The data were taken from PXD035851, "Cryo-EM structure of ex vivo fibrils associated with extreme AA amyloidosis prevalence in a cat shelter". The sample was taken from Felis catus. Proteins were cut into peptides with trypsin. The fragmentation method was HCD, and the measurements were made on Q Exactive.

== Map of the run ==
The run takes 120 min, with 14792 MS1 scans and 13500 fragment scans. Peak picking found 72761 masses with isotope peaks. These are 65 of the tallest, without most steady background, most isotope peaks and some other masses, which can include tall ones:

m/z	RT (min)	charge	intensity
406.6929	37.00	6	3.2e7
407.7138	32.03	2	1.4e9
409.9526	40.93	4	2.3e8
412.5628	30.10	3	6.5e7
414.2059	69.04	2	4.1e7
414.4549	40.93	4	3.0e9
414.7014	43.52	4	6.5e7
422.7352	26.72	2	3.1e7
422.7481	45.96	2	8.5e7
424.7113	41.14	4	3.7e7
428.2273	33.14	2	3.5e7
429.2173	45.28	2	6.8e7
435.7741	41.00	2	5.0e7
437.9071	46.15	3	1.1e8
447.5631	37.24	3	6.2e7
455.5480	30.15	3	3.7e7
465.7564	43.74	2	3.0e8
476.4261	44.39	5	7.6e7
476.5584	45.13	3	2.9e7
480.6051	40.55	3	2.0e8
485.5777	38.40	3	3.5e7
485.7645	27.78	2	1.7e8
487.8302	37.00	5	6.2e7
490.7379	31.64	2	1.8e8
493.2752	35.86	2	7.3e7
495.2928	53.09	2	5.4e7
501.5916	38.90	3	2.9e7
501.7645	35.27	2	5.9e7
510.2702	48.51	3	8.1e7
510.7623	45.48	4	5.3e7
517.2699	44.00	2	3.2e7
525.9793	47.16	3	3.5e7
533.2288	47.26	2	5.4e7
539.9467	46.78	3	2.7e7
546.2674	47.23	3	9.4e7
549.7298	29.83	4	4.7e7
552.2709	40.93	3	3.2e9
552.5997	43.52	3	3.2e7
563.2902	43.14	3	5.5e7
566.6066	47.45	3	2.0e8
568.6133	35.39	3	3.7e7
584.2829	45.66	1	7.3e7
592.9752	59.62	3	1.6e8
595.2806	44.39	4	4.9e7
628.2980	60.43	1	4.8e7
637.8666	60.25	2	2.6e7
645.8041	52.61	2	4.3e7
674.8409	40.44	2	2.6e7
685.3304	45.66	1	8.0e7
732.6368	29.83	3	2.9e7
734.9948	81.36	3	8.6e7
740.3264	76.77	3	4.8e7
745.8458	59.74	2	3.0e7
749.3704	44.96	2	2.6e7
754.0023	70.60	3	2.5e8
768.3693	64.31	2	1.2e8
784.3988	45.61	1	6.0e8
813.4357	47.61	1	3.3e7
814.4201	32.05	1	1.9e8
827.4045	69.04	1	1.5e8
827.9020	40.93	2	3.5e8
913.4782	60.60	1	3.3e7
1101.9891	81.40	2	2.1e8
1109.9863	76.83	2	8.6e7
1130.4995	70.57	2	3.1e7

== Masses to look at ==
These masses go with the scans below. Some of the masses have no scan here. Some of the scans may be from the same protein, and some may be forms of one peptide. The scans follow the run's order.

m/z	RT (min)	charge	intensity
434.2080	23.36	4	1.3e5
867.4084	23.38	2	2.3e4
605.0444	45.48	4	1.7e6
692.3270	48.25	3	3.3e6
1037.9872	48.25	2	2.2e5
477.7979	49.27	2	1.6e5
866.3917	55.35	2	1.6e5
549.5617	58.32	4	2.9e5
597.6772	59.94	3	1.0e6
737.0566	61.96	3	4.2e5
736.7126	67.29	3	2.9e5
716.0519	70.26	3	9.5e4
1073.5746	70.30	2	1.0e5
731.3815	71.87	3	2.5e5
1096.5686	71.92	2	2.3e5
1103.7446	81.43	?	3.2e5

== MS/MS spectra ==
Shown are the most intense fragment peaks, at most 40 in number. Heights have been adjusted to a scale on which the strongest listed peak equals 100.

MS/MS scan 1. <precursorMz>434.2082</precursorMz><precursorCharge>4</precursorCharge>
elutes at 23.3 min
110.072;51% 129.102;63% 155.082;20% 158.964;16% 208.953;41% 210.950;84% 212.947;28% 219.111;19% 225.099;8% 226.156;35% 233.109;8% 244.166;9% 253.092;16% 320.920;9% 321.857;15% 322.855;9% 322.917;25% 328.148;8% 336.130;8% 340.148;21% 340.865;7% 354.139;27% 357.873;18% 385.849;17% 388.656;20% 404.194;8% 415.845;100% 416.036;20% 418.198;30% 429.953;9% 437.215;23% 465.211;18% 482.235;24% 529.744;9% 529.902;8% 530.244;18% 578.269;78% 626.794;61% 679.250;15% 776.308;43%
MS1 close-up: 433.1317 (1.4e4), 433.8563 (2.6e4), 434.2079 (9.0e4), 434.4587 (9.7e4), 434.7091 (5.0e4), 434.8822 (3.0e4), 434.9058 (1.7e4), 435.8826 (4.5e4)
Fragment matches: 244.166 y2, 404.194 y3, 679.250 y5, 776.308 y6, 388.656 y6^2+, 529.744 y9^2+, 578.269 y10^2+, 385.849 y10^3+, 626.794 y11^2+, 418.198 y11^3+, 482.235 b4, 529.902 b14^3+, 129.102 y1-H2O, 226.156 y2-H2O, 328.148 b3-NH3, 465.211 b4-NH3, 233.109 b4-NH3^2+, 429.953 precursor-NH3^4+, 336.130 int TDH-H2O, 354.139 int TDH, 110.072 imm H
ID: KTDHPPGPKPC(cam)DC(cam)PK, probability 99%
Source protein: IgG constant region (A0A291NHF4)

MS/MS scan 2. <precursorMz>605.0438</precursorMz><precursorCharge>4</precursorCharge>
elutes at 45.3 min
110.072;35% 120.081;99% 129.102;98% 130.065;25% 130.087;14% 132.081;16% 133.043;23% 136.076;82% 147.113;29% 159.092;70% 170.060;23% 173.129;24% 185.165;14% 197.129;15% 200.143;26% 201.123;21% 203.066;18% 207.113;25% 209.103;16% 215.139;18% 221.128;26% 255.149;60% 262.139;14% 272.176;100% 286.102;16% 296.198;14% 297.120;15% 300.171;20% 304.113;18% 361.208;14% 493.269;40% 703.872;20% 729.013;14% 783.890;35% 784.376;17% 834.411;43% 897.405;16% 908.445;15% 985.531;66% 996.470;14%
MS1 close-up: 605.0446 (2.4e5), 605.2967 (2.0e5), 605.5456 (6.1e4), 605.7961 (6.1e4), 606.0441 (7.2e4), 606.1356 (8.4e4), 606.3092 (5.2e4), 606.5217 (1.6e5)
Fragment matches: 147.113 y1, 262.139 y2, 361.208 y3, 985.531 y9, 493.269 y9^2+, 703.872 y13^2+, 783.890 y14^2+, 834.411 y15^2+, 300.171 b2, 129.102 y1-H2O, 130.087 y1-NH3, 272.176 a2, 173.129 int LS-CO, 201.123 int LS, 203.066 int SD, 209.103 int AH, 286.102 int SDT-H2O, 304.113 int SDT, 110.072 imm H, 120.081 imm F, 133.043 imm C(cam), 159.092 imm W
ID: WLSDTFTC(cam)NVAHPPSNTKVDK, probability 90%
Source protein: IgG constant region (A0A291NHF4)

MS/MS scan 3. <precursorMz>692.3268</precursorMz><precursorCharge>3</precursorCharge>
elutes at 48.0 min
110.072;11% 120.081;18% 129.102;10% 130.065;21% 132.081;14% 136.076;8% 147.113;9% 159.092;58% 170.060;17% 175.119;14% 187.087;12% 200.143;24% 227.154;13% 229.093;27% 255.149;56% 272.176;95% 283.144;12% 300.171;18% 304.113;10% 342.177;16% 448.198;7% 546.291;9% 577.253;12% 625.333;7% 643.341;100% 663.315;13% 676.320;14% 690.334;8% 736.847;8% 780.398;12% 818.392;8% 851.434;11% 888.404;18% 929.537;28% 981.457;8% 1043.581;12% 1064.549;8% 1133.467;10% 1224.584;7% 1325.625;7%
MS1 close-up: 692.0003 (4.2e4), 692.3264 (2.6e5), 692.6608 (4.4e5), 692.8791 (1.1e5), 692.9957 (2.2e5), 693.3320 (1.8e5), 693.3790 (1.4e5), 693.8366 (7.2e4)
Relative to scan 2, the neutral mass is about 342.19 Da lighter. Recurring here: scan 2's b2 and y1. Moved by the same mass, divided by the ion's charge: that scan's y9 to 643.341 (y6 here), y15^2+ to 663.315 (y12^2+ here).
Fragment matches: 147.113 y1, 546.291 y5, 643.341 y6, 780.398 y7, 851.434 y8, 1064.549 y10, 1224.584 y11, 1325.625 y12, 663.315 y12^2+, 736.847 y13^2+, 888.404 y16^2+, 300.171 b2, 129.102 y1-H2O, 625.333 y6-H2O, 272.176 a2, 304.113 int SDT, 110.072 imm H, 120.081 imm F, 159.092 imm W
ID: WLSDTFTC(cam)NVAHPPSNTK, probability 99%
Source protein: IgG constant region (A0A291NHF4)

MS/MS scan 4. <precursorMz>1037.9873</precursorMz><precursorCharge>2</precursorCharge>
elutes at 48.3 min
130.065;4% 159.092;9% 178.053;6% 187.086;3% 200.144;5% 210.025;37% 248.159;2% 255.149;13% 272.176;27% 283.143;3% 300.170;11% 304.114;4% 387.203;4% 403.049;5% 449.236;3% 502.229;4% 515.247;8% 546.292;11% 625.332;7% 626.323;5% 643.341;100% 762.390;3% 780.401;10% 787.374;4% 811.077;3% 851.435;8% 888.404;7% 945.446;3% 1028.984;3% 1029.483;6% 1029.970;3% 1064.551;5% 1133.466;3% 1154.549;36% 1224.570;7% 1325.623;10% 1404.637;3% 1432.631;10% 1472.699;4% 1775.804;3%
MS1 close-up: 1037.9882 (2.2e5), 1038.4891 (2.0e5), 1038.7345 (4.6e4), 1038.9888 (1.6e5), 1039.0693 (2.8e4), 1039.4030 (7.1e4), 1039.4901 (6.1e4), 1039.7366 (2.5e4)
The same neutral mass as scan 3, in a different charge state and at about the same time. Shared peaks include scan 3's y5, y6, y7, y8, y10, y11, y12 and y16^2+.
Fragment matches: 248.159 y2, 449.236 y4, 546.292 y5, 643.341 y6, 780.401 y7, 851.435 y8, 1064.551 y10, 1224.570 y11, 1325.623 y12, 1472.699 y13, 787.374 y14^2+, 1775.804 y16, 888.404 y16^2+, 300.170 b2, 387.203 b3, 502.229 b4, 1432.631 b12, 625.332 y6-H2O, 762.390 y7-H2O, 272.176 a2, 1404.637 a12, 1028.984 precursor-H2O^2+, 1029.483 precursor-NH3^2+, 304.114 int SDT, 159.092 imm W
ID: WLSDTFTC(cam)NVAHPPSNTK, probability 99%
Source protein: IgG constant region (A0A291NHF4)

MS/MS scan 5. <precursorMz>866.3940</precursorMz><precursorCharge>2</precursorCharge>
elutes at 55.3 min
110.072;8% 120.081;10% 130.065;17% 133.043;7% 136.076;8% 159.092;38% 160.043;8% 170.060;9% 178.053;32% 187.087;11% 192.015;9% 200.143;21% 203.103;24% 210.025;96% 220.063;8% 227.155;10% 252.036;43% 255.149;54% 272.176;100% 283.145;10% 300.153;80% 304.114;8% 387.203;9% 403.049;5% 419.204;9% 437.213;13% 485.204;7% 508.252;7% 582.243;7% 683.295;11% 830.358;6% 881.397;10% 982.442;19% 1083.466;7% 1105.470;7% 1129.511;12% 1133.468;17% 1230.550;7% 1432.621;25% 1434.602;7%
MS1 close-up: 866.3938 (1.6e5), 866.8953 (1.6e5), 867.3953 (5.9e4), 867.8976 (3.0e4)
Relative to scan 3, this peptide measures about 343.19 Da lighter. Shifted by that mass: scan 3's y5 to 203.103 (y2 here), y6 to 300.153 (y3 here), y7 to 437.213 (y4 here), y8 to 508.252 (y5 here), y11 to 881.397 (y8 here).
Fragment matches: 203.103 y2, 300.153 y3, 437.213 y4, 508.252 y5, 881.397 y8, 982.442 y9, 1129.511 y10, 1230.550 y11, 387.203 b3, 1432.621 b12, 419.204 y4-H2O, 272.176 a2, 304.114 int SDT, 110.072 imm H, 120.081 imm F, 133.043 imm C(cam), 159.092 imm W
ID: WLSDTFTC(cam)NVAHPPS, probability 99%
Source protein: IgG constant region (A0A291NHF4)

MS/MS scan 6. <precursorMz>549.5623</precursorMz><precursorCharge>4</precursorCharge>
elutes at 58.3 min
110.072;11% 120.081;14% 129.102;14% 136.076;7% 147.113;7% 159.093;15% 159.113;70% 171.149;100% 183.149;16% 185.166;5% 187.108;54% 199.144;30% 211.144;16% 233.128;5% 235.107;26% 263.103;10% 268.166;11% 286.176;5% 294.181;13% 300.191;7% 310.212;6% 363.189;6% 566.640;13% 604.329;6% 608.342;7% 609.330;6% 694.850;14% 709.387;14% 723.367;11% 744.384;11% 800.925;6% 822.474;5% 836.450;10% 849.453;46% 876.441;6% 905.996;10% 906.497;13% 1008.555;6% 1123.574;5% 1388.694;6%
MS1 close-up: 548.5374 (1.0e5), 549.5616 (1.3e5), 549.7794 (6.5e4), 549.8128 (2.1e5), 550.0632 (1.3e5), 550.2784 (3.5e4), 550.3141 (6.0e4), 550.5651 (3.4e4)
Fragment matches: 147.113 y1, 294.181 y2, 608.342 y5, 709.387 y6, 822.474 y7, 1008.555 y8, 1123.574 y9, 1388.694 y11, 694.850 y11^2+, 744.384 y12^2+, 800.925 y13^2+, 849.453 y14^2+, 566.640 y14^3+, 905.996 y15^2+, 604.329 y15^3+, 199.144 b2, 286.176 b3, 129.102 y1-H2O, 268.166 b3-H2O, 171.149 a2, 159.113 int VS-CO, 183.149 int LP-CO, 187.108 int VS, 211.144 int LP, 300.191 int SVL, 310.212 int VLP, 110.072 imm H, 120.081 imm F, 159.093 imm W, 906.497 y15^2+ isotope
ID: VVSVLPIVHQDWLTGKEFK, probability 99%
Source protein: a variant or close relative of IgG constant region (A0A291NHF4)

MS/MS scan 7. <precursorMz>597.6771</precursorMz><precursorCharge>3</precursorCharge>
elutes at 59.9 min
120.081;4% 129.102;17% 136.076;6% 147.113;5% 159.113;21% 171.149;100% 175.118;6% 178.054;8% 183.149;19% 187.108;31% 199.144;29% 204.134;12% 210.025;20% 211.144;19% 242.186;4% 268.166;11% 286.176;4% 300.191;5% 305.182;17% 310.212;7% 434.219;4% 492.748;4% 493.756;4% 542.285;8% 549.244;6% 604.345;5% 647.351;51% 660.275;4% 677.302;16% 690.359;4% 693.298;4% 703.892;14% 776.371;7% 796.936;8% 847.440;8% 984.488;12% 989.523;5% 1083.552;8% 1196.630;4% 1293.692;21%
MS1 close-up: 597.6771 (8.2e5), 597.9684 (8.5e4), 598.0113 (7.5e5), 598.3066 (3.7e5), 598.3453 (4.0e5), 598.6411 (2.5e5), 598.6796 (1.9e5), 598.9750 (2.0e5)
Relative to scan 6, the neutral mass is about 404.21 Da lighter. Recurring here: scan 6's b2, b3 and y1. Moved by the same mass, divided by the ion's charge: scan 6's y5 to 204.134 (y2 here), y6 to 305.182 (y3 here), y8 to 604.345 (y5 here), y11 to 984.488 (y8 here), y11^2+ to 492.748 (y8^2+ here).
Fragment matches: 147.113 y1, 204.134 y2, 305.182 y3, 604.345 y5, 984.488 y8, 492.748 y8^2+, 1083.552 y9, 542.285 y9^2+, 1293.692 y11, 647.351 y11^2+, 703.892 y12^2+, 796.936 y14^2+, 199.144 b2, 286.176 b3, 129.102 y1-H2O, 187.108 y2-NH3, 268.166 b3-H2O, 171.149 a2, 183.149 int LP-CO, 211.144 int LP, 300.191 int SVL, 310.212 int VLP, 690.359 int PIVHQD
ID: VVSVLPIVHQDWLTGK, probability 99%
Source protein: a variant or close relative of IgG constant region (A0A291NHF4)

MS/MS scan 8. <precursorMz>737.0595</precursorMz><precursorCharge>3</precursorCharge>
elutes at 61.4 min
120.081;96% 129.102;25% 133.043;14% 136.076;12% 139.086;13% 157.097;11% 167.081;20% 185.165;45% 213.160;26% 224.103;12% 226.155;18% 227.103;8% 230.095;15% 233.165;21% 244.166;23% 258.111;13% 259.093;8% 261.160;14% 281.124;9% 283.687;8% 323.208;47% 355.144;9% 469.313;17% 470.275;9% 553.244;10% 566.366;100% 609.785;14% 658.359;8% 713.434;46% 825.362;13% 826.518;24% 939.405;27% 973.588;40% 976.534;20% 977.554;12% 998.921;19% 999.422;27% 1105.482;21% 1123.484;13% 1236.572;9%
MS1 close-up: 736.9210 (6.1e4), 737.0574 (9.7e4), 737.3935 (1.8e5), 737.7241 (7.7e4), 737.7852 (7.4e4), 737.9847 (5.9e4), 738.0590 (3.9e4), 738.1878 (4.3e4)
Fragment matches: 244.166 y2, 469.313 y4, 566.366 y5, 283.687 y5^2+, 713.434 y6, 826.518 y7, 973.588 y8, 976.534 y18^2+, 355.144 b3, 825.362 b7, 939.405 b9, 1123.484 b11, 1236.572 b12, 129.102 y1-H2O, 226.155 y2-H2O, 1105.482 b11-H2O, 133.043 a1, 230.095 a2, 227.103 int PE, 233.165 int IF-CO, 261.160 int IF, 323.208 int PPK, 470.275 int FPPK, 120.081 imm F
ID: C(cam)PPPEMLGGPSIFIFPPKPK, probability 99%
Source protein: IgG constant region (A0A291NHF4)

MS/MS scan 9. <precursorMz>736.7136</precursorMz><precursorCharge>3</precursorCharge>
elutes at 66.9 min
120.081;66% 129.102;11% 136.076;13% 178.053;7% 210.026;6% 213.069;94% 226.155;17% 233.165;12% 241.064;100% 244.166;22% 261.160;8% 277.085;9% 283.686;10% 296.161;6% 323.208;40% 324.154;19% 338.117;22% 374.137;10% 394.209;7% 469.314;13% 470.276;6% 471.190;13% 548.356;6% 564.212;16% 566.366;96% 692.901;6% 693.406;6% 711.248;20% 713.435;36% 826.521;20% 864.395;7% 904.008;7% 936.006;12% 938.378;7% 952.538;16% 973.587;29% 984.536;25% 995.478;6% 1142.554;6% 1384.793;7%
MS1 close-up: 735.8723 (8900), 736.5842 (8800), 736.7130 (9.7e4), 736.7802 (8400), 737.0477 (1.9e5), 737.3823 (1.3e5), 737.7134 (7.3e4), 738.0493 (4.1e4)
Compared with scan 8, this peptide measures about 1.04 Da lighter. Shared peaks include that scan's y2, y4, y5, y5^2+, y6, y7 and y8. Moved by the same mass: that scan's b9 to 938.378.
Fragment matches: 244.166 y2, 469.314 y4, 566.366 y5, 283.686 y5^2+, 713.435 y6, 826.521 y7, 973.587 y8, 1384.793 y13, 692.901 y13^2+, 936.006 y17^2+, 984.536 y18^2+, 241.064 b2, 338.117 b3, 564.212 b5, 711.248 b6, 938.378 b9, 129.102 y1-H2O, 226.155 y2-H2O, 904.008 y17-CH4SO^2+, 952.538 y18-CH4SO^2+, 213.069 a2, 233.165 int IF-CO, 261.160 int IF, 277.085 int EM(ox), 323.208 int PPK, 324.154 int PPE, 374.137 int PEM(ox), 470.276 int FPPK, 471.190 int PPEM(ox), 120.081 imm F, 693.406 y13^2+ isotope
ID: C(pyrocam)PPPEM(ox)LGGPSIFIFPPKPK, probability 70%
Source protein: IgG constant region (A0A291NHF4), if the peptide is right

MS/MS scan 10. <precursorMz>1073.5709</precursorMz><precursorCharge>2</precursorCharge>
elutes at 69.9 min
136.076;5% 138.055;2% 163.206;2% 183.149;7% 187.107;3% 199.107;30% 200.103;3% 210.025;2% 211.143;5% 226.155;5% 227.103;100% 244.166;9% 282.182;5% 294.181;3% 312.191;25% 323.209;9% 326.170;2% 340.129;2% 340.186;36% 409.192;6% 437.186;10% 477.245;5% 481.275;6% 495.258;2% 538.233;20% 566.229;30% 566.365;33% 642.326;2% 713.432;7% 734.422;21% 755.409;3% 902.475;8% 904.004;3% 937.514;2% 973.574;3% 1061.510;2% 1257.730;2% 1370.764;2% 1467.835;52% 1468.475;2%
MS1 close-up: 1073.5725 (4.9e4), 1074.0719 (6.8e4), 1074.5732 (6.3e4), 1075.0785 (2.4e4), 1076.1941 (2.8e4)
Fragment matches: 244.166 y2, 566.365 y5, 713.432 y6, 973.574 y8, 1370.764 y13, 1467.835 y14, 734.422 y14^2+, 904.004 y17^2+, 340.129 b3, 437.186 b4, 566.229 b5, 226.155 y2-H2O, 409.192 a4, 538.233 a5, 294.181 int PVP, 323.209 int PPK, 326.170 int VPE, 340.186 int PEI, 495.258 int PGGPSV
ID: C(pyrocam)PVPEIPGGPSVFIFPPKPK, probability 40%
Source protein: a variant or close relative of IgG constant region (A0A291NHF4), if the peptide is right

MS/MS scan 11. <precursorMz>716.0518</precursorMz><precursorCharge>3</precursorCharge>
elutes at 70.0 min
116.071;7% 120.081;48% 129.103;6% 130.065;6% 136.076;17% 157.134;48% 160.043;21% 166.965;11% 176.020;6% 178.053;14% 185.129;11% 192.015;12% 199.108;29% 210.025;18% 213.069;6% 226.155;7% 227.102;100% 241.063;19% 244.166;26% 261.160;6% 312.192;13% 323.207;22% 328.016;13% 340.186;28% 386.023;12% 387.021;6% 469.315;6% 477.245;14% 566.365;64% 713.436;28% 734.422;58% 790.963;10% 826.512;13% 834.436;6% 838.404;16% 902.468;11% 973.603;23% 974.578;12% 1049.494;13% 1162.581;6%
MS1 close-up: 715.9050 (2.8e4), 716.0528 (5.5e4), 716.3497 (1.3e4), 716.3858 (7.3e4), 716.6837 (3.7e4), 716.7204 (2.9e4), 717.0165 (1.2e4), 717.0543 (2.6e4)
Fragment matches: 244.166 y2, 469.315 y4, 566.365 y5, 713.436 y6, 826.512 y7, 973.603 y8, 734.422 y14^2+, 790.963 y15^2+, 241.063 b2, 129.103 y1-H2O, 226.155 y2-H2O, 213.069 a2, 323.207 int PPK, 340.186 int PEI, 120.081 imm F
ID: C(pyrocam)PVPEIPGGPSVFIFPPKPK, probability 40%
Source protein: a variant or close relative of IgG constant region (A0A291NHF4), if the peptide is right

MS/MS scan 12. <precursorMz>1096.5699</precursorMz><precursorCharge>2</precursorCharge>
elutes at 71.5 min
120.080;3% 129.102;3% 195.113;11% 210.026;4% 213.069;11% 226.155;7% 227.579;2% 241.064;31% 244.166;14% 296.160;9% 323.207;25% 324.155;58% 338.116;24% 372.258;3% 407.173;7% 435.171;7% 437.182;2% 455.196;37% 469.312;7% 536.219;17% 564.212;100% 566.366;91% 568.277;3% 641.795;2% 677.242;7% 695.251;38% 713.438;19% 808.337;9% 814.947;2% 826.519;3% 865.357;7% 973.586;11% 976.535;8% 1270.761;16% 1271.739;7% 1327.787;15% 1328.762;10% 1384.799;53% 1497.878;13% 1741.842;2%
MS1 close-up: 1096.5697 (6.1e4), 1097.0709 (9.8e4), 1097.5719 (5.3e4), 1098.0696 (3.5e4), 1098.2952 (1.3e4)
Against scan 8, the neutral mass is about 17.03 Da lighter. Recurring here: that scan's y2, y4, y5, y6, y7, y8 and y18^2+. Moved by the same mass: scan 8's b3 to 338.116, b7 to 808.337.
Fragment matches: 244.166 y2, 372.258 y3, 469.312 y4, 566.366 y5, 713.438 y6, 826.519 y7, 973.586 y8, 1270.761 y11, 1327.787 y12, 1384.799 y13, 1497.878 y14, 976.535 y18^2+, 241.064 b2, 338.116 b3, 435.171 b4, 564.212 b5, 695.251 b6, 808.337 b7, 865.357 b8, 129.102 y1-H2O, 226.155 y2-H2O, 677.242 b6-H2O, 213.069 a2, 407.173 a4, 536.219 a5, 195.113 int PP, 323.207 int PPK, 324.155 int PPE, 455.196 int PPEM, 568.277 int PPEML, 120.080 imm F
ID: C(pyrocam)PPPEMLGGPSIFIFPPKPK, probability 75%
Source protein: IgG constant region (A0A291NHF4), if the peptide is right

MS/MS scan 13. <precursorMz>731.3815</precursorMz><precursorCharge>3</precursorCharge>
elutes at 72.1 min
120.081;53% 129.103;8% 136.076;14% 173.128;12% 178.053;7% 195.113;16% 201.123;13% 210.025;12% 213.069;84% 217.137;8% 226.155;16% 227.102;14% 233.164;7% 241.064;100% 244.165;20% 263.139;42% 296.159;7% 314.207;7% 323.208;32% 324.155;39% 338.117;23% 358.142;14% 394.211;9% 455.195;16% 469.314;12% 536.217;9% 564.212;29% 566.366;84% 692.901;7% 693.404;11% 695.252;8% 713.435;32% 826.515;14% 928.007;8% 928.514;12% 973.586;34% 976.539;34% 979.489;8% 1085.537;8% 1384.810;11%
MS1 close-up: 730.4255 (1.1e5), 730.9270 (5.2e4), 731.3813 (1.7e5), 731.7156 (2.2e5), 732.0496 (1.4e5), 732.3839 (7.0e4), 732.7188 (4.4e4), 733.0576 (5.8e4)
Against scan 8, this peptide measures about 17.03 Da lighter. The peaks in common include scan 8's y2, y4, y5, y6, y7, y8 and y18^2+. Moved by the same mass: that scan's b3 to 338.117.
Fragment matches: 244.165 y2, 469.314 y4, 566.366 y5, 713.435 y6, 826.515 y7, 973.586 y8, 1384.810 y13, 692.901 y13^2+, 928.007 y17^2+, 976.539 y18^2+, 241.064 b2, 338.117 b3, 564.212 b5, 695.252 b6, 129.103 y1-H2O, 226.155 y2-H2O, 213.069 a2, 536.217 a5, 173.128 int SI-CO, 195.113 int PP, 201.123 int SI, 227.102 int PE, 323.208 int PPK, 324.155 int PPE, 358.142 int PEM, 455.195 int PPEM, 120.081 imm F, 693.404 y13^2+ isotope, 928.514 y17^2+ isotope
ID: C(pyrocam)PPPEMLGGPSIFIFPPKPK, probability 75%
Source protein: IgG constant region (A0A291NHF4), if the peptide is right

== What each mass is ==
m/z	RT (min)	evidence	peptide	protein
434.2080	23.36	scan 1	KTDHPPGPKPC(cam)DC(cam)PK	IgG constant region (A0A291NHF4)
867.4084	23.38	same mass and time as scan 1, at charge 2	KTDHPPGPKPC(cam)DC(cam)PK	IgG constant region (A0A291NHF4)
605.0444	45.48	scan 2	WLSDTFTC(cam)NVAHPPSNTKVDK	IgG constant region (A0A291NHF4)
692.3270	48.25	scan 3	WLSDTFTC(cam)NVAHPPSNTK	IgG constant region (A0A291NHF4)
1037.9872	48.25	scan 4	WLSDTFTC(cam)NVAHPPSNTK	IgG constant region (A0A291NHF4)
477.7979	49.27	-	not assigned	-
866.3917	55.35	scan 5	WLSDTFTC(cam)NVAHPPS	IgG constant region (A0A291NHF4)
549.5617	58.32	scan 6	VVSVLPIVHQDWLTGKEFK	a variant or close relative of IgG constant region (A0A291NHF4)
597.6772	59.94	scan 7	VVSVLPIVHQDWLTGK	a variant or close relative of IgG constant region (A0A291NHF4)
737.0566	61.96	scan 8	C(cam)PPPEMLGGPSIFIFPPKPK	IgG constant region (A0A291NHF4)
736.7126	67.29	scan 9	C(pyrocam)PPPEM(ox)LGGPSIFIFPPKPK (uncertain)	IgG constant region (A0A291NHF4), if the peptide is right
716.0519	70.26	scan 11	C(pyrocam)PVPEIPGGPSVFIFPPKPK (only a guess)	a variant or close relative of IgG constant region (A0A291NHF4), if the peptide is right
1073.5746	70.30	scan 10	C(pyrocam)PVPEIPGGPSVFIFPPKPK (only a guess)	a variant or close relative of IgG constant region (A0A291NHF4), if the peptide is right
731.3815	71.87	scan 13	C(pyrocam)PPPEMLGGPSIFIFPPKPK (uncertain)	IgG constant region (A0A291NHF4), if the peptide is right
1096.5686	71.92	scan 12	C(pyrocam)PPPEMLGGPSIFIFPPKPK (uncertain)	IgG constant region (A0A291NHF4), if the peptide is right
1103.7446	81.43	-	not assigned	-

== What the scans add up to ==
- Scans 1, 2, 3, 4, 5, 6, 7 and 8: 7 peptides of IgG constant region (A0A291NHF4) or of its close relatives. Scans 9, 10, 11, 12 and 13 may belong here too.